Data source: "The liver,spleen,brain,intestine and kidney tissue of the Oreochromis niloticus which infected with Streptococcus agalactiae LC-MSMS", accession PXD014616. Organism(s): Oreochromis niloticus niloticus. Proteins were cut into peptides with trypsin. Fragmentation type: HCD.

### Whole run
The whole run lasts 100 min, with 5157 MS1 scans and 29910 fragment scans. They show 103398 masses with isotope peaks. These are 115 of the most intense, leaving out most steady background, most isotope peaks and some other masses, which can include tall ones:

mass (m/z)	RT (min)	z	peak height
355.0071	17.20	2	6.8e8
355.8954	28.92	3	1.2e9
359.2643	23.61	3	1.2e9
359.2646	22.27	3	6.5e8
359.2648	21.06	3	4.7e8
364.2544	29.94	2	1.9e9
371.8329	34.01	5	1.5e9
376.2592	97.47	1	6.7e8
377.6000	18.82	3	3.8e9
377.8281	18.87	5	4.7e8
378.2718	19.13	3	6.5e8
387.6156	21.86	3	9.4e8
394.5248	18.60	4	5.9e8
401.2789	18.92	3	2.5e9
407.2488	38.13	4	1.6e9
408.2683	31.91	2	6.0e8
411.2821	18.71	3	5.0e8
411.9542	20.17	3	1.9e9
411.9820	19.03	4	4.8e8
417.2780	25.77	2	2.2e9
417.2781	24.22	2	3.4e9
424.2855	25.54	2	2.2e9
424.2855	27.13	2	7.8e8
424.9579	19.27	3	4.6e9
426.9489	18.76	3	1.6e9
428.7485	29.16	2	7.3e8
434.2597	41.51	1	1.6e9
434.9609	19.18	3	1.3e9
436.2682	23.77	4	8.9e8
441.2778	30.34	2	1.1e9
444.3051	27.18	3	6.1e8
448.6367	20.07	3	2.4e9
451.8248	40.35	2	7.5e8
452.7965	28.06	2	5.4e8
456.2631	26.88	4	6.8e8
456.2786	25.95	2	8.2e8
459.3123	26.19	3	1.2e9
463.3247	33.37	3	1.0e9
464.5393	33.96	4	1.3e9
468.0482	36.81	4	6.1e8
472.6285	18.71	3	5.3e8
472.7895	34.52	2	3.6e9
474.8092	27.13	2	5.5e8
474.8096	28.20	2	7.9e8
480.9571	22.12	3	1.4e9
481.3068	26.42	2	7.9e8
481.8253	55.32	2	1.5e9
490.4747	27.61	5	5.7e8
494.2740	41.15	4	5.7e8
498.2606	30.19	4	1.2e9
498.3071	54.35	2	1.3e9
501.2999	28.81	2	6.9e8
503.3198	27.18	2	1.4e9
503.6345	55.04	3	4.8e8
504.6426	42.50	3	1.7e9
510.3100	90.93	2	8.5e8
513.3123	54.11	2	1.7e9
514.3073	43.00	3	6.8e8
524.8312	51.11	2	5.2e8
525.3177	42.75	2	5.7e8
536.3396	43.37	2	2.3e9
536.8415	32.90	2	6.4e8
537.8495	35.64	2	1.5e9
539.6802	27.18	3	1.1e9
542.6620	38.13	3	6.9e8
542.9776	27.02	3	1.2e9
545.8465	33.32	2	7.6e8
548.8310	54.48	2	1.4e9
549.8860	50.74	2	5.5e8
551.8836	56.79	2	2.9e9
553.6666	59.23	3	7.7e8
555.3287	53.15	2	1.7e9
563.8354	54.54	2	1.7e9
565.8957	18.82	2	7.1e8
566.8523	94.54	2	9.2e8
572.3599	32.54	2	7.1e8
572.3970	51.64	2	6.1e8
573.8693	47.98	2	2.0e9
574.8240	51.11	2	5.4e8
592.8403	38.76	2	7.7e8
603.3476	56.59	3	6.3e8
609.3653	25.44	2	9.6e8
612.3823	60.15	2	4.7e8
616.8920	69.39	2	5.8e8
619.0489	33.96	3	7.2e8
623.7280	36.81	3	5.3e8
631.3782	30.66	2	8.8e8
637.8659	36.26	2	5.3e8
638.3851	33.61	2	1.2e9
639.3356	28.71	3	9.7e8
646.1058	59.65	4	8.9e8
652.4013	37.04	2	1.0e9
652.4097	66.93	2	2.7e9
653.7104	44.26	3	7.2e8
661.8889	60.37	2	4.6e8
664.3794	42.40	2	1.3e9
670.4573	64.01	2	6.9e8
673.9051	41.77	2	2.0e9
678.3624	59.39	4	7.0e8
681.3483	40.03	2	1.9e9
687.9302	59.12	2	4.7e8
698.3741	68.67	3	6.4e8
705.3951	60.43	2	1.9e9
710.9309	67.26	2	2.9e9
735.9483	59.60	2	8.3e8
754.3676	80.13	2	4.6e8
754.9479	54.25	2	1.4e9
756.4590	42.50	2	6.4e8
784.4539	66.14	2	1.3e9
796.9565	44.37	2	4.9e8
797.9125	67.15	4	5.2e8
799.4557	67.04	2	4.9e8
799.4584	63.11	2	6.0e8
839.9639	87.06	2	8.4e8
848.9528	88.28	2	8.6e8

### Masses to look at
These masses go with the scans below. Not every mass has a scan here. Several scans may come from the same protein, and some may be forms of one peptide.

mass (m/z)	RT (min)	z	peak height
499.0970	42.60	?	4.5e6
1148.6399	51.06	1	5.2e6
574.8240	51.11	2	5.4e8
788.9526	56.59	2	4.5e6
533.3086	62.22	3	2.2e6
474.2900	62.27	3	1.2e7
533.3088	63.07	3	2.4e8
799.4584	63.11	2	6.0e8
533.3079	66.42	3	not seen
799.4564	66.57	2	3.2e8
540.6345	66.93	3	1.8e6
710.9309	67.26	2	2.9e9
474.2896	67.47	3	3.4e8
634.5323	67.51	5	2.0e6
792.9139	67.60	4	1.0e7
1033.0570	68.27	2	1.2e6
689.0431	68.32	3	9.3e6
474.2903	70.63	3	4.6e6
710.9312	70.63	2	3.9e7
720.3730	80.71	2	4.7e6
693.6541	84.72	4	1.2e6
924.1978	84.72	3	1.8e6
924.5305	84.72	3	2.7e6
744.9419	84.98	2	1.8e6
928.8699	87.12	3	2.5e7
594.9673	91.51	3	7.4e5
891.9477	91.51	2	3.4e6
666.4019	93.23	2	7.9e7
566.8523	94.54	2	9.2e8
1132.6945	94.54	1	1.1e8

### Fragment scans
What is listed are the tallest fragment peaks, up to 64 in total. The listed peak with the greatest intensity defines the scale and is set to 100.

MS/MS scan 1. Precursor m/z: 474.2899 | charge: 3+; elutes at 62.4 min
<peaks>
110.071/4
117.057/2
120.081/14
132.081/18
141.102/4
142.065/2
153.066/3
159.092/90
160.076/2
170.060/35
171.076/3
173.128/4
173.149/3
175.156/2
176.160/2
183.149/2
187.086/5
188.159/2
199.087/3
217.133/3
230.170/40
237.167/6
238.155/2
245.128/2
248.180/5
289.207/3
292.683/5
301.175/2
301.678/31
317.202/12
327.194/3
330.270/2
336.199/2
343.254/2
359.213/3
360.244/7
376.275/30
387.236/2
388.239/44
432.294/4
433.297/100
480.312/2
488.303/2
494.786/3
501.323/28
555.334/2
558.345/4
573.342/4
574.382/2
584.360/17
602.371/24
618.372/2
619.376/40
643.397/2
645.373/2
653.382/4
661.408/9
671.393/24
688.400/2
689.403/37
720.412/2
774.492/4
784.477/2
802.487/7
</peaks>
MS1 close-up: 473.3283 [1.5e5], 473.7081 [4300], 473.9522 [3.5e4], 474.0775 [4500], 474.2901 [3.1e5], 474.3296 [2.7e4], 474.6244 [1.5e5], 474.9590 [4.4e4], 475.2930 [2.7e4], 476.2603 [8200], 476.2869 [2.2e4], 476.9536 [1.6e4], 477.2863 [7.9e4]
Sequences that fit:
#1 (tmt)-SAITSLWGK(tmt): 99%
Assigned peaks:
* 159.092 = W immonium
* 230.170 = cleaved tag
* 289.207 = a1
* 301.678 = y3-NH3++
* 317.202 = b1
* 360.244 = a2
* 376.275 = y1
* 388.239 = b2
* 433.297 = y2
* 501.323 = b3
* 584.360 = b4-H2O
* 602.371 = b4
* 619.376 = y3
* 661.408 = a5
* 671.393 = b5-H2O
* 689.403 = b5
* 774.492 = a6
* 784.477 = b6-H2O
* 802.487 = b6

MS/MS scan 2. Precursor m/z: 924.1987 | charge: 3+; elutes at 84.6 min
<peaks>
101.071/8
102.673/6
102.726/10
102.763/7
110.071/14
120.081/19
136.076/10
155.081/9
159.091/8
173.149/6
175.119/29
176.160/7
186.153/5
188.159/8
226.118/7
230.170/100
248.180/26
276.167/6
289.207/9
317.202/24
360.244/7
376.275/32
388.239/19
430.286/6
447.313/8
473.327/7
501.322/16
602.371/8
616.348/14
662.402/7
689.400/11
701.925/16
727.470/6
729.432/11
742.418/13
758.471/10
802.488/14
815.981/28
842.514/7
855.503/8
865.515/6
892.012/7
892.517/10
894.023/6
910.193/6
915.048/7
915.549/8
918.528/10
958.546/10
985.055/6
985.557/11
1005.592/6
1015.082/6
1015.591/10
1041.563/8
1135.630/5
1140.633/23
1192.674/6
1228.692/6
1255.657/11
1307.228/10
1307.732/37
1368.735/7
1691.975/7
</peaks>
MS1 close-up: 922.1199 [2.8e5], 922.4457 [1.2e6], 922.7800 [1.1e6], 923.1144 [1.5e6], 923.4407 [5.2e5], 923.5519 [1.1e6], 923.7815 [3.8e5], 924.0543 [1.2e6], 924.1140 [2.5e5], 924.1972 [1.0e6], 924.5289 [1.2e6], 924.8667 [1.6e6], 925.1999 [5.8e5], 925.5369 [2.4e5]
Against scan 1, the neutral mass is about 1349.73 Da heavier. Shared peaks include scan 1's b1, b2, b3, b4, b5 and b6.
Sequences that fit:
#1 (tmt)-SAITSLWGK(tmt)IDVGEIGPQALTR: 99%
Assigned peaks:
* 101.071 = Q immonium
* 155.081 = int GP
* 159.091 = W immonium
* 175.119 = y1
* 226.118 = int PQ
* 230.170 = cleaved tag
* 276.167 = y2
* 289.207 = a1
* 317.202 = b1
* 360.244 = a2
* 388.239 = b2
* 473.327 = a3
* 501.322 = b3
* 602.371 = b4
* 689.400 = b5
* 701.925 = b9++
* 742.418 = y7
* 758.471 = b10++
* 802.488 = b6
* 815.981 = b11++
* 855.503 = y8
* 865.515 = b12++
* 892.012 = y15++
* 892.517 = y15++ iso1
* 894.023 = b13++
* 918.528 = parent-NH3+++
* 958.546 = b14++
* 985.055 = y16++
* 985.557 = y16++ iso1
* 1015.082 = b15++
* 1015.591 = b15++ iso1
* 1041.563 = y10
* 1135.630 = y19++
* 1140.633 = y11
* 1255.657 = y12
* 1368.735 = y13
Likely interfering peptide: (tmt)-SIGELIQTLNTAK(tmt)/2 at m/z 923.55, with y1 376.275, b2 430.286, y2 447.313, b4 616.348, y4 662.402, b5 729.432, b6 842.514

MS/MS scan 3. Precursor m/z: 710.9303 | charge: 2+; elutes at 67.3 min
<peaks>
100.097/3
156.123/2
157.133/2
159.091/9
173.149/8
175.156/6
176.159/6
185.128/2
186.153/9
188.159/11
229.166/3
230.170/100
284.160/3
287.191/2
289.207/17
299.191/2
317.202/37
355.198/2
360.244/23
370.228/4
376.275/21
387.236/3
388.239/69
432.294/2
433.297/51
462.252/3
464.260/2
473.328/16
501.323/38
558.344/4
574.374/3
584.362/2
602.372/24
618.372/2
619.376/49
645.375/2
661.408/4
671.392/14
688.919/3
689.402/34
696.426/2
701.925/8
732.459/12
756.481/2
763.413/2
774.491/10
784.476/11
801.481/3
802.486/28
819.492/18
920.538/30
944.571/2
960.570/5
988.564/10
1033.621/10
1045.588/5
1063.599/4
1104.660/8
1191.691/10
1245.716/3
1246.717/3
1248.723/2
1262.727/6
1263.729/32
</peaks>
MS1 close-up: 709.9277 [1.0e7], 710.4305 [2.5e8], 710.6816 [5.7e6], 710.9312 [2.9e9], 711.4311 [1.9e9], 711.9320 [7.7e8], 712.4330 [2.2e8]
Same neutral mass as scan 1, at another charge, but 5 min later. Recurring here: that scan's b2, b3, b4, b5, b6, y1, y2 and y3.
Sequences that fit:
#1 (tmt)-SAITSLWGK(tmt): 99%
Assigned peaks:
* 157.133 = int AI-CO
* 159.091 = W immonium
* 185.128 = int AI
* 230.170 = cleaved tag
* 289.207 = a1
* 317.202 = b1
* 360.244 = a2
* 370.228 = b2-H2O
* 376.275 = y1
* 388.239 = b2
* 433.297 = y2
* 473.328 = a3
* 501.323 = b3
* 574.374 = a4
* 584.362 = b4-H2O
* 602.372 = b4
* 619.376 = y3
* 661.408 = a5
* 671.392 = b5-H2O
* 689.402 = b5
* 701.925 = parent-H2O++
* 732.459 = y4
* 774.491 = a6
* 784.476 = b6-H2O
* 801.481 = y5-H2O
* 802.486 = b6
* 819.492 = y5
* 920.538 = y6
* 960.570 = a7
* 988.564 = b7
* 1033.621 = y7
* 1045.588 = b8
* 1104.660 = y8

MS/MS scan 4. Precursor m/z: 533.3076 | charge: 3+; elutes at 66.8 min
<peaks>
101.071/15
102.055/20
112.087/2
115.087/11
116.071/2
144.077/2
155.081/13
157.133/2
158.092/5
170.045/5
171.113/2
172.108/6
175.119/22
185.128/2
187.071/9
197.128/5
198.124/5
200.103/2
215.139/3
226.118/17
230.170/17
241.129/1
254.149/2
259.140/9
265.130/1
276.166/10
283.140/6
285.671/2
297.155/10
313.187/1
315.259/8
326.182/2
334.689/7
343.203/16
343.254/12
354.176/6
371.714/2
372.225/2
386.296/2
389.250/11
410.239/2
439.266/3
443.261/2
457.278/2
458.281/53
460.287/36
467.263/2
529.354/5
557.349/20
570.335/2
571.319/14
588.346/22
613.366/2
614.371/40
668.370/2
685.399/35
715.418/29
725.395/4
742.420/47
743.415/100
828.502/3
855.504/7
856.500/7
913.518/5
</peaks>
Compared with scan 2, this peptide measures about 1172.67 Da lighter. Shared peaks include that scan's y1, y2, y7 and y8.
Sequences that fit:
#1 (tmt)-IDVGEIGPQALTR: 99%
Assigned peaks:
* 101.071 = Q immonium
* 102.055 = E immonium
* 112.087 = R-NH3 immonium
* 155.081 = int GP
* 157.133 = int AL-CO
* 158.092 = y1-NH3
* 171.113 = int IG
* 172.108 = int QA-CO
* 175.119 = y1
* 185.128 = int AL
* 187.071 = int GE
* 197.128 = int LT-H2O
* 198.124 = int PQ-CO
* 200.103 = int QA
* 215.139 = int LT
* 226.118 = int PQ
* 230.170 = cleaved tag
* 259.140 = y2-NH3
* 276.166 = y2
* 283.140 = int GPQ
* 285.671 = y5-H2O++
* 297.155 = int PQA
* 313.187 = int QAL
* 315.259 = a1
* 334.689 = y6-NH3++
* 343.203 = y6++
* 343.254 = b1
* 354.176 = int GPQA
* 371.714 = y7++
* 372.225 = y3-NH3
* 389.250 = y3
* 410.239 = int PQAL
* 443.261 = y4-NH3
* 458.281 = b2
* 460.287 = y4
* 529.354 = a3
* 557.349 = b3
* 570.335 = y5-H2O
* 571.319 = y5-NH3
* 588.346 = y5
* 614.371 = b4
* 668.370 = y6-NH3
* 685.399 = y6
* 715.418 = a5
* 725.395 = b5-H2O
* 742.420 = y7
* 743.415 = b5
* 828.502 = a6
* 855.504 = y8
* 856.500 = b6
* 913.518 = b7

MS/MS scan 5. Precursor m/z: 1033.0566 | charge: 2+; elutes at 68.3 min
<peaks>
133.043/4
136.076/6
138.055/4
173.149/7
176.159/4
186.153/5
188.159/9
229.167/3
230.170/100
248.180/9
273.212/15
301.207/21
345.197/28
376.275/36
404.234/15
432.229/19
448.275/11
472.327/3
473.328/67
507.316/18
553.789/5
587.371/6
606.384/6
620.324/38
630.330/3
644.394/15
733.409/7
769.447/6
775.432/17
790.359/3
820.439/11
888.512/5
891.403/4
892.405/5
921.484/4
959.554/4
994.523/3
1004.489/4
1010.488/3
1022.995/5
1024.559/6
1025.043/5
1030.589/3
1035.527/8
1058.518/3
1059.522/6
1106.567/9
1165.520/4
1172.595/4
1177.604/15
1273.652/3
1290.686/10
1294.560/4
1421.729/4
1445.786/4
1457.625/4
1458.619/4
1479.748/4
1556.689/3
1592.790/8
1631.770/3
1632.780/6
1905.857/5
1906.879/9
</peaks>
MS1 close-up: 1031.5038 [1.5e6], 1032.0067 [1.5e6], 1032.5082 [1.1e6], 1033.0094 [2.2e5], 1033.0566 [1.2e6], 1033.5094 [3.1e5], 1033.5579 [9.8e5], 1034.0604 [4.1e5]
Sequences that fit:
#1 (tmt)-AFGDLSTNAAIMGNPK(tmt): 99%
Assigned peaks:
* 230.170 = cleaved tag
* 273.212 = a1
* 301.207 = b1
* 376.275 = y1
* 448.275 = b2
* 473.328 = y2
* 587.371 = y3
* 620.324 = b4
* 644.394 = y4
* 733.409 = b5
* 775.432 = y5
* 820.439 = b6
* 888.512 = y6
* 921.484 = b7
* 959.554 = y7
* 1030.589 = y8
* 1035.527 = b8
* 1106.567 = b9
* 1177.604 = b10
* 1273.652 = b11-NH3
* 1290.686 = b11
* 1421.729 = b12
* 1445.786 = y12
* 1592.790 = b14
Likely interfering peptide: (tmt)-DSPTC(cam)TIC(cam)EYVMK(tmt)/2 at m/z 1031.50, with b2 432.229, y2 507.316, y3 606.384, b4 630.330, y4 769.447, b5 790.359, b6 891.403, b7 1004.489, y6 1058.518

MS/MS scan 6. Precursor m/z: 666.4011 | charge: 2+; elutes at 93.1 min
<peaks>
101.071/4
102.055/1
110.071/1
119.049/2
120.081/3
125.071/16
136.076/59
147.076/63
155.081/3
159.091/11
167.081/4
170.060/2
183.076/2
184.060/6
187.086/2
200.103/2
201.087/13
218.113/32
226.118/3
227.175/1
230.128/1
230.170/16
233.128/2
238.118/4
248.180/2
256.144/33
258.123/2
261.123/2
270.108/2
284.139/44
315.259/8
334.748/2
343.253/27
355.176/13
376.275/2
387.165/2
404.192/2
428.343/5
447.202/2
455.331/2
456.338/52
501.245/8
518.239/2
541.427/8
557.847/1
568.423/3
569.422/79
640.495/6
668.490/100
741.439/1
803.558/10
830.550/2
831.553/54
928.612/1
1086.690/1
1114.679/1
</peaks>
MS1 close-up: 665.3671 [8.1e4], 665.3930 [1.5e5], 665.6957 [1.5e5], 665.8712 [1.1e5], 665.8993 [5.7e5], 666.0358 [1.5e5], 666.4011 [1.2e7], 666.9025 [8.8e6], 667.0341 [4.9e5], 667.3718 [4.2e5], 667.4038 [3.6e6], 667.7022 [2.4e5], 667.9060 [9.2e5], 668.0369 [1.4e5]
Sequences that fit:
#1 (tmt)-LLIVYPWAQ: 99%
Assigned peaks:
* 101.071 = Q immonium
* 136.076 = Y immonium
* 147.076 = y1
* 159.091 = W immonium
* 200.103 = y2-H2O
* 201.087 = y2-NH3
* 218.113 = y2
* 227.175 = int LI
* 230.128 = int WA-CO
* 230.170 = cleaved tag
* 233.128 = int YP-CO
* 256.144 = int PW-CO
* 258.123 = int WA
* 261.123 = int YP
* 284.139 = int PW
* 315.259 = a1
* 343.253 = b1
* 355.176 = int PWA
* 387.165 = y3-NH3
* 404.192 = y3
* 428.343 = a2
* 447.202 = int YPW
* 456.338 = b2
* 501.245 = y4
* 518.239 = int YPWA
* 541.427 = a3
* 569.422 = b3
* 640.495 = a4
* 668.490 = b4
* 803.558 = a5
* 831.553 = b5
* 928.612 = b6
* 1086.690 = a7
* 1114.679 = b7

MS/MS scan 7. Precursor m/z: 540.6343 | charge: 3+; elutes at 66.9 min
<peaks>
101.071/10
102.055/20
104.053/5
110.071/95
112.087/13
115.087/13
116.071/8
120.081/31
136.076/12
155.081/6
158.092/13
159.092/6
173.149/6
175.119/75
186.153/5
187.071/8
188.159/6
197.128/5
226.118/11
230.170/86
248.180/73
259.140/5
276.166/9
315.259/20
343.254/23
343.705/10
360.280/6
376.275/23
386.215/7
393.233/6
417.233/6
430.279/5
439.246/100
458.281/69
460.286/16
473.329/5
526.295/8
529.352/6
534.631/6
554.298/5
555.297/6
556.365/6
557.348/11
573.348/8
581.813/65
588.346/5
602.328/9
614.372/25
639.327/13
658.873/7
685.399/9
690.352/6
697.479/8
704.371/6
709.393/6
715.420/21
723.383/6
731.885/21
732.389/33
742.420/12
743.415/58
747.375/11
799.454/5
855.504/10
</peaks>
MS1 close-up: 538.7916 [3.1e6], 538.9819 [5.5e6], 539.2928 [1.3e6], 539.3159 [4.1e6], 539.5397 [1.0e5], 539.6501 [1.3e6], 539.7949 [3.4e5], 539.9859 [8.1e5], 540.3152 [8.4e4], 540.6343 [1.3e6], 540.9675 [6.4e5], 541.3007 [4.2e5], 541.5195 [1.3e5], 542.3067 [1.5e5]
Compared with scan 4, the neutral mass is about 21.98 Da heavier. The peaks in common include scan 4's b4, y1, y2, y4, y5, y6, y7 and y8.
Sequences that fit:
#1 (tmt)-IDVGEIGPQALTR with a sodium ion in place of a proton (+21.982 Da); the site is not settled: 90%
Assigned peaks:
* 101.071 = Q immonium
* 112.087 = R-NH3 immonium
* 158.092 = y1-NH3
* 175.119 = y1
* 230.170 = cleaved tag
* 259.140 = y2-NH3
* 276.166 = y2
* 315.259 = a1
* 343.254 = b1
* 458.281 = b2
* 460.286 = y4
* 529.352 = a3
* 534.631 = parent-H2O+++
* 557.348 = b3
* 581.813 = y11++
* 588.346 = y5
* 614.372 = b4
* 639.327 = y12++
* 685.399 = y6
* 742.420 = y7
* 855.504 = y8

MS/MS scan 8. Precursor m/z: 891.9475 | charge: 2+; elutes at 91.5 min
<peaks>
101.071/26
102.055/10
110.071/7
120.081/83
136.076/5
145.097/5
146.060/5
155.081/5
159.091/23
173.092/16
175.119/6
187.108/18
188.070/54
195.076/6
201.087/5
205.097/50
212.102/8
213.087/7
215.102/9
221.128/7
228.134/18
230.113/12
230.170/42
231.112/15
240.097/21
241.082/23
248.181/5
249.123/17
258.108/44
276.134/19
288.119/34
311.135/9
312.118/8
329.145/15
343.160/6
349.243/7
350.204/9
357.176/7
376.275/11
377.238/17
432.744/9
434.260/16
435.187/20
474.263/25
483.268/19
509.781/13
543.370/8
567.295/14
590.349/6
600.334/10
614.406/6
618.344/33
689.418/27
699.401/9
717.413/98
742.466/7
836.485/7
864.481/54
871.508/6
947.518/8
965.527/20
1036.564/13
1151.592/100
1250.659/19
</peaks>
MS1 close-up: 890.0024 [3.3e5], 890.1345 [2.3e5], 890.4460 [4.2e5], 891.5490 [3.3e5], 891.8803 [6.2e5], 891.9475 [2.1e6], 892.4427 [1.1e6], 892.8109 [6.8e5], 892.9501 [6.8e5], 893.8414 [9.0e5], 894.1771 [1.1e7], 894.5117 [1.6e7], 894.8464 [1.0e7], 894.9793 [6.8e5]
Sequences that fit:
#1 (tmt)-FGPSVFTADVQEAW: 99%
Assigned peaks:
* 101.071 = Q immonium
* 102.055 = E immonium
* 120.081 = F immonium
* 145.097 = int TA-CO
* 155.081 = int GP
* 159.091 = W immonium
* 173.092 = int TA
* 187.108 = int SV
* 201.087 = int EA
* 205.097 = y1
* 215.102 = int DV
* 221.128 = int FT-CO
* 228.134 = int VQ
* 230.113 = int QE-CO
* 230.170 = cleaved tag
* 231.112 = int FT-H2O
* 240.097 = int QE-H2O
* 249.123 = int FT
* 258.108 = int QE
* 276.134 = y2
* 288.119 = int TAD
* 311.135 = int QEA-H2O
* 329.145 = int QEA
* 343.160 = int DVQ
* 349.243 = a1
* 357.176 = int VQE
* 377.238 = b1
* 434.260 = b2
* 435.187 = int FTAD
* 590.349 = a4
* 600.334 = b4-H2O
* 618.344 = b4
* 689.418 = a5
* 699.401 = b5-H2O
* 717.413 = b5
* 836.485 = a6
* 864.481 = b6
* 947.518 = b7-H2O
* 965.527 = b7
* 1036.564 = b8
* 1151.592 = b9
* 1250.659 = b10

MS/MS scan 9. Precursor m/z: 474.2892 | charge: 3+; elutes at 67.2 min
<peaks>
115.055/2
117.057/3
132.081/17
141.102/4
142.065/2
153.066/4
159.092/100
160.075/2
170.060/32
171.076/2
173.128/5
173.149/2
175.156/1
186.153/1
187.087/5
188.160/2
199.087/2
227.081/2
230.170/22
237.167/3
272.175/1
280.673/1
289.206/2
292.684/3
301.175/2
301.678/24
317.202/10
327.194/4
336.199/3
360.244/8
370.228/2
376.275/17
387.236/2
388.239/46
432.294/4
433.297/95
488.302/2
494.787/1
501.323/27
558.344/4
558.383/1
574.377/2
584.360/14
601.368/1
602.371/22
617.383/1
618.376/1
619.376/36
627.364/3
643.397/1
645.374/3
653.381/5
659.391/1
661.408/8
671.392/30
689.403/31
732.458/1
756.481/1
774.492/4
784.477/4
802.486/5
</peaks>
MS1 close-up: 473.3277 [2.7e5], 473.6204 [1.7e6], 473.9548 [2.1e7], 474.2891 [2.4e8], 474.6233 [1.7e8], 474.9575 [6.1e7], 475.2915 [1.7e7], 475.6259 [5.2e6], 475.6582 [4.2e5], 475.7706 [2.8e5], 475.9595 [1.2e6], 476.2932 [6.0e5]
Same neutral mass as scan 3, in a different charge state and at about the same time. Recurring here: scan 3's b3, b4, b5, b6, y1, y2, y3 and y4.
Sequences that fit:
#1 (tmt)-SAITSLWGK(tmt): 99%
Assigned peaks:
* 159.092 = W immonium
* 230.170 = cleaved tag
* 289.206 = a1
* 301.678 = y3-NH3++
* 317.202 = b1
* 360.244 = a2
* 370.228 = b2-H2O
* 376.275 = y1
* 388.239 = b2
* 433.297 = y2
* 501.323 = b3
* 574.377 = a4
* 584.360 = b4-H2O
* 601.368 = y3-H2O
* 602.371 = b4
* 619.376 = y3
* 661.408 = a5
* 671.392 = b5-H2O
* 689.403 = b5
* 732.458 = y4
* 774.492 = a6
* 784.477 = b6-H2O
* 802.486 = b6

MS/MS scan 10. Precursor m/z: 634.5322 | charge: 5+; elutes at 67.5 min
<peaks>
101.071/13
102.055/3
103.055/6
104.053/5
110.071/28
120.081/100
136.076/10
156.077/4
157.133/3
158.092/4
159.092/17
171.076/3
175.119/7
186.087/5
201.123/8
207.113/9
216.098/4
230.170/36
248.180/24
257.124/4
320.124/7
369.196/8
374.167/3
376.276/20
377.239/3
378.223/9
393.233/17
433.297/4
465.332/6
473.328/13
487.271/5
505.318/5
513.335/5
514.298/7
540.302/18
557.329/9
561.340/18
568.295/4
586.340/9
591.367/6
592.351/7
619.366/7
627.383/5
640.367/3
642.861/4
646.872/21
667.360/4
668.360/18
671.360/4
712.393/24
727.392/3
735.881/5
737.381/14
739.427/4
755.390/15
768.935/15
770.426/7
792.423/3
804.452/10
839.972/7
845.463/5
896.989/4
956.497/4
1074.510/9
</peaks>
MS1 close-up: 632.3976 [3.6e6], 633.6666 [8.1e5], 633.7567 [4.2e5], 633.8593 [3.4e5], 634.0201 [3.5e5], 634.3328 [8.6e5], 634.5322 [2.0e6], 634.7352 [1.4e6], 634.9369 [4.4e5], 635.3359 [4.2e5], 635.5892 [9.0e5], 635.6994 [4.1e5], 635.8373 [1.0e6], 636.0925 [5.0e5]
Sequences that fit:
#1 (tmt)-YFQSFGDLSTNAAIMGNPK(tmt)VAQHGR at M+1: 65%
#2 (tmt)-YFQSFGDLSTN(deam)AAIMGNPK(tmt)VAQHGR: 30%
Assigned peaks (first sequence):
* 101.071 = Q immonium
* 104.053 = M immonium
* 110.071 = H immonium
* 120.081 = F immonium
* 136.076 = Y immonium
* 158.092 = y1-NH3
* 175.119 = y1
* 186.087 = int NA
* 201.123 = int LS
* 216.098 = int QS
* 230.170 = cleaved tag
* 257.124 = int NAA
* 320.124 = int FGD
* 369.196 = y3
* 374.167 = int STNA
* 393.233 = b1
* 540.302 = b2
* 561.340 = y8++
* 568.295 = y5
* 640.367 = a3
* 646.872 = y10++
* 667.360 = y6
* 668.360 = b3
* 712.393 = y11++
* 737.381 = b4-H2O
* 755.390 = b4
* 768.935 = y12++
* 804.452 = y13++
* 839.972 = y14++
* 896.989 = y15++
* 1074.510 = b7

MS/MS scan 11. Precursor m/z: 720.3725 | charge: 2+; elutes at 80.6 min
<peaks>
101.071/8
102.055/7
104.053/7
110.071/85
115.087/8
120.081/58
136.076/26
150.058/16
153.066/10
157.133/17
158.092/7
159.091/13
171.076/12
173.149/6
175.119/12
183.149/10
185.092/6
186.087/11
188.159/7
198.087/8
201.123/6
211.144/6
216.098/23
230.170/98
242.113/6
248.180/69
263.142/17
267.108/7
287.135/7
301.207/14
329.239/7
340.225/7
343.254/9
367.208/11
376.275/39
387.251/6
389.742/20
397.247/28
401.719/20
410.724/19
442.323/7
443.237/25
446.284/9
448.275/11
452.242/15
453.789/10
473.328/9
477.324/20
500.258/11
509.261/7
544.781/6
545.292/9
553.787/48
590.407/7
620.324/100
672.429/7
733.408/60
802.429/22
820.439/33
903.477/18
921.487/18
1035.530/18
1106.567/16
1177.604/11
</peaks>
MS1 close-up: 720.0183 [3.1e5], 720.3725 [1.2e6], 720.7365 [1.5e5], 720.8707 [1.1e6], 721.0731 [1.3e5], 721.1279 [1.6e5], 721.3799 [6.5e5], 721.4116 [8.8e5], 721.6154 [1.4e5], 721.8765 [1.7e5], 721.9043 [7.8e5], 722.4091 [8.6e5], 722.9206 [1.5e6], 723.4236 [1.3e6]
Against scan 5, the neutral mass is about 625.37 Da lighter. Recurring here: that scan's b2, b4, b5, b6, b7, b8, b9 and b10. Moved by the same mass: scan 5's y5 to 150.058 (y1 here), y6 to 263.142 (y2 here).
Sequences that fit:
#1 (tmt)-AFGDLSTNAAIM: 99%
Assigned peaks:
* 104.053 = M immonium
* 120.081 = F immonium
* 150.058 = y1
* 230.170 = cleaved tag
* 263.142 = y2
* 287.135 = int TNA
* 301.207 = b1
* 448.275 = b2
* 620.324 = b4
* 733.408 = b5
* 802.429 = b6-H2O
* 820.439 = b6
* 903.477 = b7-H2O
* 921.487 = b7
* 1035.530 = b8
* 1106.567 = b9
* 1177.604 = b10

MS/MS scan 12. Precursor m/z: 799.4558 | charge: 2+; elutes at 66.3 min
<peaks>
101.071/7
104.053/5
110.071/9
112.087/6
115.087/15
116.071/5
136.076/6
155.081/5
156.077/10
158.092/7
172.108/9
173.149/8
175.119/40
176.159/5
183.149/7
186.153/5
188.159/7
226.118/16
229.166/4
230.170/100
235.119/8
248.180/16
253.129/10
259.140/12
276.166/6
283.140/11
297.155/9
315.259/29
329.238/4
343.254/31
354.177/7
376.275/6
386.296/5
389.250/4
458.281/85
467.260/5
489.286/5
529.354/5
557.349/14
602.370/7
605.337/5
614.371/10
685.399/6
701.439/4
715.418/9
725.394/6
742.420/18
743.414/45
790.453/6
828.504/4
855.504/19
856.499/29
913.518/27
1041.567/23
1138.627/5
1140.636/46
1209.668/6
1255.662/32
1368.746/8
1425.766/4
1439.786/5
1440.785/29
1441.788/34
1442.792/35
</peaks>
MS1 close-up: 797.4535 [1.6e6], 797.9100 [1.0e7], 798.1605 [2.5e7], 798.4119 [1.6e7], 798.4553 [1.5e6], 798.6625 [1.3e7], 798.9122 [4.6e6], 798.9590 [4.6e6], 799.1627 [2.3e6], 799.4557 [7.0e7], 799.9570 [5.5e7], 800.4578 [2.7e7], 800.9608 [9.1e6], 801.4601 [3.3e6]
Same neutral mass as scan 4, in a different charge state and at about the same time. The peaks in common include that scan's b6, b7, y1, y2, y3, y6, y7 and y8.
Sequences that fit:
#1 (tmt)-IDVGEIGPQALTR: 99%
Assigned peaks:
* 101.071 = Q immonium
* 112.087 = R-NH3 immonium
* 155.081 = int GP
* 158.092 = y1-NH3
* 175.119 = y1
* 226.118 = int PQ
* 230.170 = cleaved tag
* 259.140 = y2-NH3
* 276.166 = y2
* 283.140 = int GPQ
* 297.155 = int PQA
* 315.259 = a1
* 343.254 = b1
* 354.177 = int GPQA
* 389.250 = y3
* 458.281 = b2
* 529.354 = a3
* 557.349 = b3
* 614.371 = b4
* 685.399 = y6
* 715.418 = a5
* 742.420 = y7
* 743.414 = b5
* 790.453 = parent-H2O++
* 828.504 = a6
* 855.504 = y8
* 856.499 = b6
* 913.518 = b7
* 1041.567 = y10
* 1138.627 = b9
* 1140.636 = y11
* 1209.668 = b10
* 1255.662 = y12

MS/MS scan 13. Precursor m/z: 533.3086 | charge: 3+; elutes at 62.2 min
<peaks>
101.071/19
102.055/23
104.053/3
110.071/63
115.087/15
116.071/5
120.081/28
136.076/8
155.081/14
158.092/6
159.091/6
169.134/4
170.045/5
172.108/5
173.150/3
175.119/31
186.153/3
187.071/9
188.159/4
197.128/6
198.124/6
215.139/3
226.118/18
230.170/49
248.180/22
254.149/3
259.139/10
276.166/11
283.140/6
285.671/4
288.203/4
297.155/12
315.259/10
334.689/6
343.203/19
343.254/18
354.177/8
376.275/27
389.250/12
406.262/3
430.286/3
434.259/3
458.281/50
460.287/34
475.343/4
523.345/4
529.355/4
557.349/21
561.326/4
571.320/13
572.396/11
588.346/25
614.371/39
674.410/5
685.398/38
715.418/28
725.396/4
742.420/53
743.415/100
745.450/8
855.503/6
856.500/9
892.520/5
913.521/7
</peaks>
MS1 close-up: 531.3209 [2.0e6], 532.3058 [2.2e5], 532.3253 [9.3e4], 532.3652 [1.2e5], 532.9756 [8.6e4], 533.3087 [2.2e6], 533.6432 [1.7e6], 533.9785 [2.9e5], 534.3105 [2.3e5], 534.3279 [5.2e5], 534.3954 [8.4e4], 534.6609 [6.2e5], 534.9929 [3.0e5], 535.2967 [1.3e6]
The same precursor as scan 4, but 5 min earlier. Shared peaks include scan 4's y2, y3, y4, y5, y6, y6++, y7 and y8.
Sequences that fit:
#1 (tmt)-IDVGEIGPQALTR: 99%
Assigned peaks:
* 101.071 = Q immonium
* 102.055 = E immonium
* 155.081 = int GP
* 158.092 = y1-NH3
* 175.119 = y1
* 187.071 = int GE
* 197.128 = int LT-H2O
* 198.124 = int PQ-CO
* 215.139 = int LT
* 226.118 = int PQ
* 230.170 = cleaved tag
* 259.139 = y2-NH3
* 276.166 = y2
* 283.140 = int GPQ
* 285.671 = y5-H2O++
* 297.155 = int PQA
* 315.259 = a1
* 334.689 = y6-NH3++
* 343.203 = y6++
* 343.254 = b1
* 354.177 = int GPQA
* 389.250 = y3
* 430.286 = a2
* 458.281 = b2
* 460.287 = y4
* 529.355 = a3
* 557.349 = b3
* 571.320 = y5-NH3
* 588.346 = y5
* 614.371 = b4
* 685.398 = y6
* 715.418 = a5
* 725.396 = b5-H2O
* 742.420 = y7
* 743.415 = b5
* 855.503 = y8
* 856.500 = b6
* 913.521 = b7

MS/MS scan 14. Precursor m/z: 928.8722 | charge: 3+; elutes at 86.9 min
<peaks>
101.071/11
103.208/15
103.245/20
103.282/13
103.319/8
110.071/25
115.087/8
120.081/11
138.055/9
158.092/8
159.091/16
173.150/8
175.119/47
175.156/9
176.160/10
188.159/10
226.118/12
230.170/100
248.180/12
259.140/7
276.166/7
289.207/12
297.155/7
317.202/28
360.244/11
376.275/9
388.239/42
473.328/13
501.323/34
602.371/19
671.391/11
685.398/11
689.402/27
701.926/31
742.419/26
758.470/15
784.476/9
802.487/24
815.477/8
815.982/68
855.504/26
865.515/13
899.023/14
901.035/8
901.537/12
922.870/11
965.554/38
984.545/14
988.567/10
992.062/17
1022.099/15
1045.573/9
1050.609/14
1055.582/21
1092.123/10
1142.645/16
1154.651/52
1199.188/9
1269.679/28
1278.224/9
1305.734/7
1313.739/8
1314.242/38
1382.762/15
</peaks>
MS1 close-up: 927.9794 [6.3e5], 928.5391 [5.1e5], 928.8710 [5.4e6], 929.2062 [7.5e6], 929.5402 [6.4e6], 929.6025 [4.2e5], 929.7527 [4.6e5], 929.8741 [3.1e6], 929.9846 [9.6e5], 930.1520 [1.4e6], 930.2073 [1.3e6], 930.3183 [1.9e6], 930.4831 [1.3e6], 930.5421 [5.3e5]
Sequences that fit: not identified

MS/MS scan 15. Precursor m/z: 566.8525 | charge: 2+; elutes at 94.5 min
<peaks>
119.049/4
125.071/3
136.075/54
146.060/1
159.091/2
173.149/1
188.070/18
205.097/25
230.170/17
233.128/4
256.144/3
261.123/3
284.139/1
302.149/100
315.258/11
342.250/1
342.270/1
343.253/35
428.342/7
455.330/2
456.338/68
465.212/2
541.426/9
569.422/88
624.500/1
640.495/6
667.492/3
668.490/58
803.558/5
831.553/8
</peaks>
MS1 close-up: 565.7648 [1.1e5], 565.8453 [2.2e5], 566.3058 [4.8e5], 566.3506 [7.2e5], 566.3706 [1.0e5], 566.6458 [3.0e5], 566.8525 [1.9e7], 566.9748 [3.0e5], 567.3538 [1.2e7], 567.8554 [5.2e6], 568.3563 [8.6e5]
Relative to scan 6, this peptide measures about 199.10 Da lighter. Recurring here: that scan's b1, b2, b3, b4 and b5. Shifted by that mass: scan 6's y3 to 205.097 (y1 here), y4 to 302.149 (y2 here).
Sequences that fit:
#1 (tmt)-LLIVYPW: 99%
Assigned peaks:
* 136.075 = Y immonium
* 159.091 = W immonium
* 205.097 = y1
* 230.170 = cleaved tag
* 233.128 = int YP-CO
* 261.123 = int YP
* 284.139 = y2-H2O
* 302.149 = y2
* 315.258 = a1
* 343.253 = b1
* 428.342 = a2
* 456.338 = b2
* 465.212 = y3
* 541.426 = a3
* 569.422 = b3
* 640.495 = a4
* 668.490 = b4
* 803.558 = a5
* 831.553 = b5

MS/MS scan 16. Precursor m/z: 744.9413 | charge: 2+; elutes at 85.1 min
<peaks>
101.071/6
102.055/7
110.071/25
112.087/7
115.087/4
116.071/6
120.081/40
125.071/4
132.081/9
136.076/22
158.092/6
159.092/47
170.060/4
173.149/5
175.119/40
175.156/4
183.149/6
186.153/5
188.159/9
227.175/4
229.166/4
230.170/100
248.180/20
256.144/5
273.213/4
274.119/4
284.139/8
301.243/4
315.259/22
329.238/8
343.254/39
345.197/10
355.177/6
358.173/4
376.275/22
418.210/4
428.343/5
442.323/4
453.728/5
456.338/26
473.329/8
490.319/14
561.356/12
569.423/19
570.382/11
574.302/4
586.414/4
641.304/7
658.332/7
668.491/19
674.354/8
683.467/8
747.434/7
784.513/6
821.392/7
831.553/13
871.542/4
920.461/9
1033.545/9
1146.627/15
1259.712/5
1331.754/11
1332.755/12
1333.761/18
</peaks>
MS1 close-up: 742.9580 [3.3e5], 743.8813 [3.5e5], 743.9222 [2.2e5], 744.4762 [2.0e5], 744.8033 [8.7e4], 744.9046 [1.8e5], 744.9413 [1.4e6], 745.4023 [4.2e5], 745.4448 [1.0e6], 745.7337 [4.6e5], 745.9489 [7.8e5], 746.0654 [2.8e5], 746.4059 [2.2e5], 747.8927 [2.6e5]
Relative to scan 6, the neutral mass is about 157.08 Da heavier. The peaks in common include that scan's b1, b2, b3, b4 and b5. Shifted by that mass: that scan's y4 to 658.332 (y5 here).
Sequences that fit:
#1 (tmt)-LLIVYPWAQ(deam)R: 98%
Assigned peaks:
* 112.087 = R-NH3 immonium
* 136.076 = Y immonium
* 158.092 = y1-NH3
* 159.092 = W immonium
* 175.119 = y1
* 230.170 = cleaved tag
* 315.259 = a1
* 343.254 = b1
* 355.177 = int PWA
* 358.173 = y3-NH3
* 428.343 = a2
* 456.338 = b2
* 569.423 = b3
* 641.304 = y5-NH3
* 658.332 = y5
* 668.491 = b4
* 821.392 = y6
* 831.553 = b5
* 920.461 = y7
* 1033.545 = y8
* 1146.627 = y9

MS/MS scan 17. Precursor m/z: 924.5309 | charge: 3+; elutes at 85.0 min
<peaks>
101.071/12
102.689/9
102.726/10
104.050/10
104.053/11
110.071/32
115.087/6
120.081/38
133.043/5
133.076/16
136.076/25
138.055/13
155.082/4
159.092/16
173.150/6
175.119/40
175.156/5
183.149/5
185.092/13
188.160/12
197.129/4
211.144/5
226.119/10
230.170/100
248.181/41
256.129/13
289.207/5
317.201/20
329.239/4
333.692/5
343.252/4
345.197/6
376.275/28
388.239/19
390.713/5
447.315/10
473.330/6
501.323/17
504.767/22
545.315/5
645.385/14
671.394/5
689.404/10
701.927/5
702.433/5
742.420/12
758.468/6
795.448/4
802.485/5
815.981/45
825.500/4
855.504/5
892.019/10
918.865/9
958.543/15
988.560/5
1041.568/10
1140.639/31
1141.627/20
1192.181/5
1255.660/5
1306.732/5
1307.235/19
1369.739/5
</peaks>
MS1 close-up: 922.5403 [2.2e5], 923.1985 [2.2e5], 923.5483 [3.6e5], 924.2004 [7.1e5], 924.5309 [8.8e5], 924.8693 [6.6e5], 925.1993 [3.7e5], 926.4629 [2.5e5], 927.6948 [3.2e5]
Sequences that fit:
#1 (tmt)-SAITSLWGK(tmt)IDVGEIGPQALTR at M+1: 99%
Assigned peaks:
* 101.071 = Q immonium
* 159.092 = W immonium
* 175.119 = y1
* 230.170 = cleaved tag
* 289.207 = a1
* 317.201 = b1
* 388.239 = b2
* 473.330 = a3
* 501.323 = b3
* 671.394 = b5-H2O
* 689.404 = b5
* 701.927 = b9++
* 702.433 = b9++ iso1
* 742.420 = y7
* 758.468 = b10++
* 802.485 = b6
* 815.981 = b11++
* 855.504 = y8
* 892.019 = y15++
* 958.543 = b14++
* 988.560 = b7
* 1041.568 = y10
* 1140.639 = y11
* 1192.181 = y20++
* 1255.660 = y12

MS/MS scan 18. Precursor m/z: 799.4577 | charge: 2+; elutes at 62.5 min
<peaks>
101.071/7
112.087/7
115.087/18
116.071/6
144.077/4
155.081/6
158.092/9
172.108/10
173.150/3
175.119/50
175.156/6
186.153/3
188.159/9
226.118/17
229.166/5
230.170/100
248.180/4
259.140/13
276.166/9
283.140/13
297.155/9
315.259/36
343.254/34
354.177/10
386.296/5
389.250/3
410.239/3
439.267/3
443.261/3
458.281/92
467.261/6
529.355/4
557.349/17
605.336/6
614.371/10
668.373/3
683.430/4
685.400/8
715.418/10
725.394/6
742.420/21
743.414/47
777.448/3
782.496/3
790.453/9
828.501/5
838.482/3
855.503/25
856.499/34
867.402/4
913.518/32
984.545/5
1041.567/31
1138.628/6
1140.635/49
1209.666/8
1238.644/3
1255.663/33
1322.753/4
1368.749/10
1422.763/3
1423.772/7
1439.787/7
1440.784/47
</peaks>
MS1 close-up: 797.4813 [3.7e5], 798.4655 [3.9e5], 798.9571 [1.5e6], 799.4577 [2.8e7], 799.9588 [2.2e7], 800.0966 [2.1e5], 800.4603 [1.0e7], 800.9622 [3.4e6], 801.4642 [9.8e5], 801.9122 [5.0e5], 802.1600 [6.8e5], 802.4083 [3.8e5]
The same neutral mass as scan 4, in a different charge state, but 4 min earlier. Recurring here: that scan's b6, b7, y1, y2, y3, y6, y7 and y8.
Sequences that fit:
#1 (tmt)-IDVGEIGPQALTR: 99%
Assigned peaks:
* 101.071 = Q immonium
* 112.087 = R-NH3 immonium
* 155.081 = int GP
* 158.092 = y1-NH3
* 175.119 = y1
* 226.118 = int PQ
* 230.170 = cleaved tag
* 259.140 = y2-NH3
* 276.166 = y2
* 283.140 = int GPQ
* 297.155 = int PQA
* 315.259 = a1
* 343.254 = b1
* 354.177 = int GPQA
* 389.250 = y3
* 410.239 = int PQAL
* 443.261 = y4-NH3
* 458.281 = b2
* 529.355 = a3
* 557.349 = b3
* 614.371 = b4
* 668.373 = y6-NH3
* 685.400 = y6
* 715.418 = a5
* 742.420 = y7
* 743.414 = b5
* 790.453 = parent-H2O++
* 828.501 = a6
* 838.482 = b6-H2O
* 855.503 = y8
* 856.499 = b6
* 913.518 = b7
* 984.545 = y9
* 1041.567 = y10
* 1138.628 = b9
* 1140.635 = y11
* 1209.666 = b10
* 1238.644 = y12-NH3
* 1255.663 = y12
* 1322.753 = b11

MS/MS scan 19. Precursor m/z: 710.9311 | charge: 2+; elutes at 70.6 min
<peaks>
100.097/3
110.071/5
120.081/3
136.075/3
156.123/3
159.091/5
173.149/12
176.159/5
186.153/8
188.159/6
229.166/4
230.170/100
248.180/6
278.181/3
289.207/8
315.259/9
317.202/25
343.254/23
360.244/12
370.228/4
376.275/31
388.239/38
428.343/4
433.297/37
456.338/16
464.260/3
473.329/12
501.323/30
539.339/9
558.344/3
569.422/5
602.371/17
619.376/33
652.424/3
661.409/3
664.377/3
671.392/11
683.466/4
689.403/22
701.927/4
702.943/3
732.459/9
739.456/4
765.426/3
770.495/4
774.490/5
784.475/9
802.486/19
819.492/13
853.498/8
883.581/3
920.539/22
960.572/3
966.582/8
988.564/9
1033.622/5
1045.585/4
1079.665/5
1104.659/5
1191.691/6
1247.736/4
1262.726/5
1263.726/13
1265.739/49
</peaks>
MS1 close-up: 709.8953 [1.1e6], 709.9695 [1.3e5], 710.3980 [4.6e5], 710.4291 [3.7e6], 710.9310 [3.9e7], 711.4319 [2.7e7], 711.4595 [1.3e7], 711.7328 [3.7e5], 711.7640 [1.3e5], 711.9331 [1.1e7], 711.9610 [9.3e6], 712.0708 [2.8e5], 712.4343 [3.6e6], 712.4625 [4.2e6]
Same neutral mass as scan 1, in a different charge state, but 8 min later. Shared peaks include that scan's b2, b3, b4, b5, b6, y1, y2 and y3.
Sequences that fit:
#1 (tmt)-SAITSLWGK(tmt): 99%
Assigned peaks:
* 159.091 = W immonium
* 230.170 = cleaved tag
* 289.207 = a1
* 317.202 = b1
* 360.244 = a2
* 370.228 = b2-H2O
* 376.275 = y1
* 388.239 = b2
* 433.297 = y2
* 473.329 = a3
* 501.323 = b3
* 602.371 = b4
* 619.376 = y3
* 661.409 = a5
* 671.392 = b5-H2O
* 689.403 = b5
* 701.927 = parent-H2O++
* 732.459 = y4
* 774.490 = a6
* 784.475 = b6-H2O
* 802.486 = b6
* 819.492 = y5
* 920.539 = y6
* 960.572 = a7
* 988.564 = b7
* 1033.622 = y7
* 1045.585 = b8
* 1104.659 = y8

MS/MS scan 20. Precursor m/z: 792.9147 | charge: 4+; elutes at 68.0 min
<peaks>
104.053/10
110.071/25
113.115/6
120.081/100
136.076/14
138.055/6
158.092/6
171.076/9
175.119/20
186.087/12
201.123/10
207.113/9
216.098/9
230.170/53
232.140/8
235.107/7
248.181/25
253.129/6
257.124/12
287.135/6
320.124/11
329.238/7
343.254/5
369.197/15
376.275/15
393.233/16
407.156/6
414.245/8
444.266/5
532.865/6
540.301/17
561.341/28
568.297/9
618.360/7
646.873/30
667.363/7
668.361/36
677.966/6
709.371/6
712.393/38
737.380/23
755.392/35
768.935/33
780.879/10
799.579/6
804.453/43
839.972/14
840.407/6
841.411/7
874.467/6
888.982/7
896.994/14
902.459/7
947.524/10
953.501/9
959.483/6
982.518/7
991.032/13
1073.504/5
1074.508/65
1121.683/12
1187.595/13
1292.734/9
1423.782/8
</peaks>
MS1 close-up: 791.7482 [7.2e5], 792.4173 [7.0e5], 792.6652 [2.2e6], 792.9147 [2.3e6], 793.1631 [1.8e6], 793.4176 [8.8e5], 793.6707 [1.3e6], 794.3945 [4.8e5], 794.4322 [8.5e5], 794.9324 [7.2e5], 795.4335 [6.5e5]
Sequences that fit:
#1 (tmt)-YFQSFGDLSTNAAIMGNPK(tmt)VAQHGR at M+1: 99%
Assigned peaks:
* 104.053 = M immonium
* 110.071 = H immonium
* 120.081 = F immonium
* 136.076 = Y immonium
* 158.092 = y1-NH3
* 175.119 = y1
* 186.087 = int NA
* 201.123 = int LS
* 207.113 = int SF-CO
* 216.098 = int QS
* 230.170 = cleaved tag
* 232.140 = y2
* 235.107 = int SF
* 257.124 = int NAA
* 287.135 = int TNA
* 320.124 = int FGD
* 369.197 = y3
* 393.233 = b1
* 407.156 = int SFGD
* 540.301 = b2
* 561.341 = y8++
* 568.297 = y5
* 618.360 = y9++
* 646.873 = y10++
* 667.363 = y6
* 668.361 = b3
* 712.393 = y11++
* 737.380 = b4-H2O
* 755.392 = b4
* 768.935 = y12++
* 804.453 = y13++
* 839.972 = y14++
* 874.467 = a5
* 896.994 = y15++
* 902.459 = b5
* 947.524 = y16++
* 959.483 = b6
* 982.518 = y17-NH3++
* 991.032 = y17++
* 1074.508 = b7
* 1121.683 = y8
* 1187.595 = b8
* 1292.734 = y10
* 1423.782 = y11

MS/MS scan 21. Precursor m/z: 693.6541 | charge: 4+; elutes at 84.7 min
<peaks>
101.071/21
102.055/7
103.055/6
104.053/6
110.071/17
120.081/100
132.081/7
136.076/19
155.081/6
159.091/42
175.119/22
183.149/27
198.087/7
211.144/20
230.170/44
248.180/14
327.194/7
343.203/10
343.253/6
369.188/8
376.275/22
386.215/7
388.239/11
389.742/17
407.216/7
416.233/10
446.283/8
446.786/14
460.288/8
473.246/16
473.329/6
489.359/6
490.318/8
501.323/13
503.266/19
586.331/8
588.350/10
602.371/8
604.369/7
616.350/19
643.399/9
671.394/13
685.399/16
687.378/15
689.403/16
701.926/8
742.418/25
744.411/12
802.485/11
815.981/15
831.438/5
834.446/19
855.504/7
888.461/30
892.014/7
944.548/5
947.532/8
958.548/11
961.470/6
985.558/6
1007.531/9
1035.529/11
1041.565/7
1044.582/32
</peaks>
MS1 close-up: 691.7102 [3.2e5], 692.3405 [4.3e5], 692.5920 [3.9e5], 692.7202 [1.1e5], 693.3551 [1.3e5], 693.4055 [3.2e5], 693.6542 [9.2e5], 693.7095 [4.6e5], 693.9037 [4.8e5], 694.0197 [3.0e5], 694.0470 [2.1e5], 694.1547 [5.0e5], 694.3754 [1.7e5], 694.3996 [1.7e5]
Sequences that fit:
#1 (tmt)-SAITSLWGK(tmt)IDVGEIGPQALTR at M+1: 99%
Assigned peaks:
* 101.071 = Q immonium
* 102.055 = E immonium
* 159.091 = W immonium
* 175.119 = y1
* 230.170 = cleaved tag
* 343.203 = y6++
* 388.239 = b2
* 460.288 = y4
* 473.329 = a3
* 501.323 = b3
* 588.350 = y5
* 602.371 = b4
* 643.399 = int GK(tmt)ID
* 671.394 = b5-H2O
* 685.399 = y6
* 689.403 = b5
* 701.926 = b9++
* 742.418 = y7
* 802.485 = b6
* 815.981 = b11++
* 855.504 = y8
* 892.014 = y15++
* 958.548 = b14++
* 1041.565 = y10

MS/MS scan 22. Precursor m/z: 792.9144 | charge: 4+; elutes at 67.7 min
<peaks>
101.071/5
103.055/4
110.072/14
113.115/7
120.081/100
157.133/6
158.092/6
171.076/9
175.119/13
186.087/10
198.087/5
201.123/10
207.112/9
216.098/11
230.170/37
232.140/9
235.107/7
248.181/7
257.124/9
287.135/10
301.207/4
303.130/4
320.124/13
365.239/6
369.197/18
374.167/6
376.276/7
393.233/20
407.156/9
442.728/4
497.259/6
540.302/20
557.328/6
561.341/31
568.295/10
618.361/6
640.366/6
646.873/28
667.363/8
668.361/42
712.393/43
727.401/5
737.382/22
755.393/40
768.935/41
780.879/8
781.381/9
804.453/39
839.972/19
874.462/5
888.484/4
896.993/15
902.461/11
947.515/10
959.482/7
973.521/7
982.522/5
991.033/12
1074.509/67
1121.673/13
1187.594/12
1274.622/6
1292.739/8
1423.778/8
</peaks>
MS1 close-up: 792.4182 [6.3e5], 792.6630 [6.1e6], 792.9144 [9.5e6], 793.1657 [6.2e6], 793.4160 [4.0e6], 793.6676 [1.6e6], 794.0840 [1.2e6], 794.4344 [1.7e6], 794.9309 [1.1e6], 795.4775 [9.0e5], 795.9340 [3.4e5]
Sequences that fit:
#1 (tmt)-YFQSFGDLSTNAAIMGNPK(tmt)VAQHGR at M+1: 99%
Assigned peaks:
* 101.071 = Q immonium
* 110.072 = H immonium
* 120.081 = F immonium
* 158.092 = y1-NH3
* 175.119 = y1
* 186.087 = int NA
* 198.087 = int QS-H2O
* 201.123 = int LS
* 207.112 = int SF-CO
* 216.098 = int QS
* 230.170 = cleaved tag
* 232.140 = y2
* 235.107 = int SF
* 257.124 = int NAA
* 287.135 = int TNA
* 303.130 = int STN
* 320.124 = int FGD
* 365.239 = a1
* 369.197 = y3
* 374.167 = int STNA
* 393.233 = b1
* 407.156 = int SFGD
* 497.259 = y4
* 540.302 = b2
* 561.341 = y8++
* 568.295 = y5
* 618.361 = y9++
* 640.366 = a3
* 646.873 = y10++
* 667.363 = y6
* 668.361 = b3
* 712.393 = y11++
* 727.401 = a4
* 737.382 = b4-H2O
* 755.393 = b4
* 768.935 = y12++
* 804.453 = y13++
* 839.972 = y14++
* 874.462 = a5
* 888.484 = y15-NH3++
* 896.993 = y15++
* 902.461 = b5
* 947.515 = y16++
* 959.482 = b6
* 982.522 = y17-NH3++
* 991.033 = y17++
* 1074.509 = b7
* 1121.673 = y8
* 1187.594 = b8
* 1274.622 = b9
* 1292.739 = y10
* 1423.778 = y11

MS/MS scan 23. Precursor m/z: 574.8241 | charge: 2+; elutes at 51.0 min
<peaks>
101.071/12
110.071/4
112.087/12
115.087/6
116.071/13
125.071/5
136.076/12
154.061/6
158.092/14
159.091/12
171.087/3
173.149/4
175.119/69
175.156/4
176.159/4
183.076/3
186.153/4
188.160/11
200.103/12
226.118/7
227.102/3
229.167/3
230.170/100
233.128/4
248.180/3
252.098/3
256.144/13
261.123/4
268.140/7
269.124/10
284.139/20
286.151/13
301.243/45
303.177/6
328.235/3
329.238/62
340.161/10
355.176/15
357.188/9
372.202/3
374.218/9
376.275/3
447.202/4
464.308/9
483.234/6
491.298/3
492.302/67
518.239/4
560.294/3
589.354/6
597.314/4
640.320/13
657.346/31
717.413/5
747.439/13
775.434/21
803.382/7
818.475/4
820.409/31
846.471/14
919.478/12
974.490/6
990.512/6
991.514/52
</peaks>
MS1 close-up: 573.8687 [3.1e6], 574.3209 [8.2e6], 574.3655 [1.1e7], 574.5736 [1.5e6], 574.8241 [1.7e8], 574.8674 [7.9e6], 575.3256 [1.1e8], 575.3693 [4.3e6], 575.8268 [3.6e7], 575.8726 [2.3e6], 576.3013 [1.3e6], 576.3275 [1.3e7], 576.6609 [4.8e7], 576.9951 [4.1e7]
Sequences that fit:
#1 (tmt)-VYPWAQR: 99%
Assigned peaks:
* 101.071 = Q immonium
* 112.087 = R-NH3 immonium
* 136.076 = Y immonium
* 158.092 = y1-NH3
* 159.091 = W immonium
* 175.119 = y1
* 200.103 = int AQ
* 230.170 = cleaved tag
* 233.128 = int YP-CO
* 256.144 = int PW-CO
* 261.123 = int YP
* 284.139 = int PW
* 286.151 = y2-NH3
* 301.243 = a1
* 303.177 = y2
* 329.238 = b1
* 355.176 = int PWA
* 357.188 = y3-NH3
* 374.218 = y3
* 447.202 = int YPW
* 464.308 = a2
* 483.234 = int PWAQ
* 492.302 = b2
* 518.239 = int YPWA
* 560.294 = y4
* 589.354 = b3
* 640.320 = y5-NH3
* 657.346 = y5
* 747.439 = a4
* 775.434 = b4
* 803.382 = y6-NH3
* 818.475 = a5
* 820.409 = y6
* 846.471 = b5

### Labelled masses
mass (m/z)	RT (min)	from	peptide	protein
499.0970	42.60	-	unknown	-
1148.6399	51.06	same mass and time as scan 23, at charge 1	(tmt)-VYPWAQR	HBE1 (or a close relative)
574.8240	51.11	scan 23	(tmt)-VYPWAQR	HBE1 (or a close relative)
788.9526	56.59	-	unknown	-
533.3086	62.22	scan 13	(tmt)-IDVGEIGPQALTR	HBE1 (or a close relative)
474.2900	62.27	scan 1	(tmt)-SAITSLWGK(tmt)	HBE1 (or a close relative)
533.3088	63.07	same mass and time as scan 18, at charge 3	(tmt)-IDVGEIGPQALTR	HBE1 (or a close relative)
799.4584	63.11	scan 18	(tmt)-IDVGEIGPQALTR	HBE1 (or a close relative)
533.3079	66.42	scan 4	(tmt)-IDVGEIGPQALTR	HBE1 (or a close relative)
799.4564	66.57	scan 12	(tmt)-IDVGEIGPQALTR	HBE1 (or a close relative)
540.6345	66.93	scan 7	(tmt)-IDVGEIGPQALTR with a sodium ion in place of a proton (+21.982 Da); the site is not settled	HBE1 (or a close relative)
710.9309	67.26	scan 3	(tmt)-SAITSLWGK(tmt)	HBE1 (or a close relative)
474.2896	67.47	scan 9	(tmt)-SAITSLWGK(tmt)	HBE1 (or a close relative)
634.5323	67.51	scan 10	(tmt)-YFQSFGDLSTNAAIMGNPK(tmt)VAQHGR at M+1 (uncertain)	HBE1 (or a close relative)
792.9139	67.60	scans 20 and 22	(tmt)-YFQSFGDLSTNAAIMGNPK(tmt)VAQHGR at M+1	HBE1 (or a close relative)
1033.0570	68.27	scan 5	(tmt)-AFGDLSTNAAIMGNPK(tmt)	a variant or close relative of HBE1
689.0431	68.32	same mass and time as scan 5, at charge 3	(tmt)-AFGDLSTNAAIMGNPK(tmt)	a variant or close relative of HBE1
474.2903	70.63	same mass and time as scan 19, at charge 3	(tmt)-SAITSLWGK(tmt)	HBE1 (or a close relative)
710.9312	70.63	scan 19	(tmt)-SAITSLWGK(tmt)	HBE1 (or a close relative)
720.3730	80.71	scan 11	(tmt)-AFGDLSTNAAIM	a variant or close relative of HBE1
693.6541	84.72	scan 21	(tmt)-SAITSLWGK(tmt)IDVGEIGPQALTR at M+1	HBE1 (or a close relative)
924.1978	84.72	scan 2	(tmt)-SAITSLWGK(tmt)IDVGEIGPQALTR	HBE1 (or a close relative)
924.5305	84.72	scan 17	(tmt)-SAITSLWGK(tmt)IDVGEIGPQALTR at M+1	HBE1 (or a close relative)
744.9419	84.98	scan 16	(tmt)-LLIVYPWAQ(deam)R	HBE1 (or a close relative)
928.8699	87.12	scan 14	unknown	-
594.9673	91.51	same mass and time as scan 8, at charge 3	(tmt)-FGPSVFTADVQEAW	a variant or close relative of HBE1
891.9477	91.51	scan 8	(tmt)-FGPSVFTADVQEAW	a variant or close relative of HBE1
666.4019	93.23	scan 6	(tmt)-LLIVYPWAQ	HBE1 (or a close relative)
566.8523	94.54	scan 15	(tmt)-LLIVYPW	HBE1 (or a close relative)
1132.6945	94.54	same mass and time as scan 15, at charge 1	(tmt)-LLIVYPW	HBE1 (or a close relative)

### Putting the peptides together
- Scans 1, 2, 3, 4, 5, 6, 7, 8, 9, 10, 11, 12, 13, 15, 16, 17, 18, 19, 20, 21, 22 and 23: 11 peptides of Hemoglobin subunit epsilon 1 (HBE1, A0A669DNM1) or of its close relatives.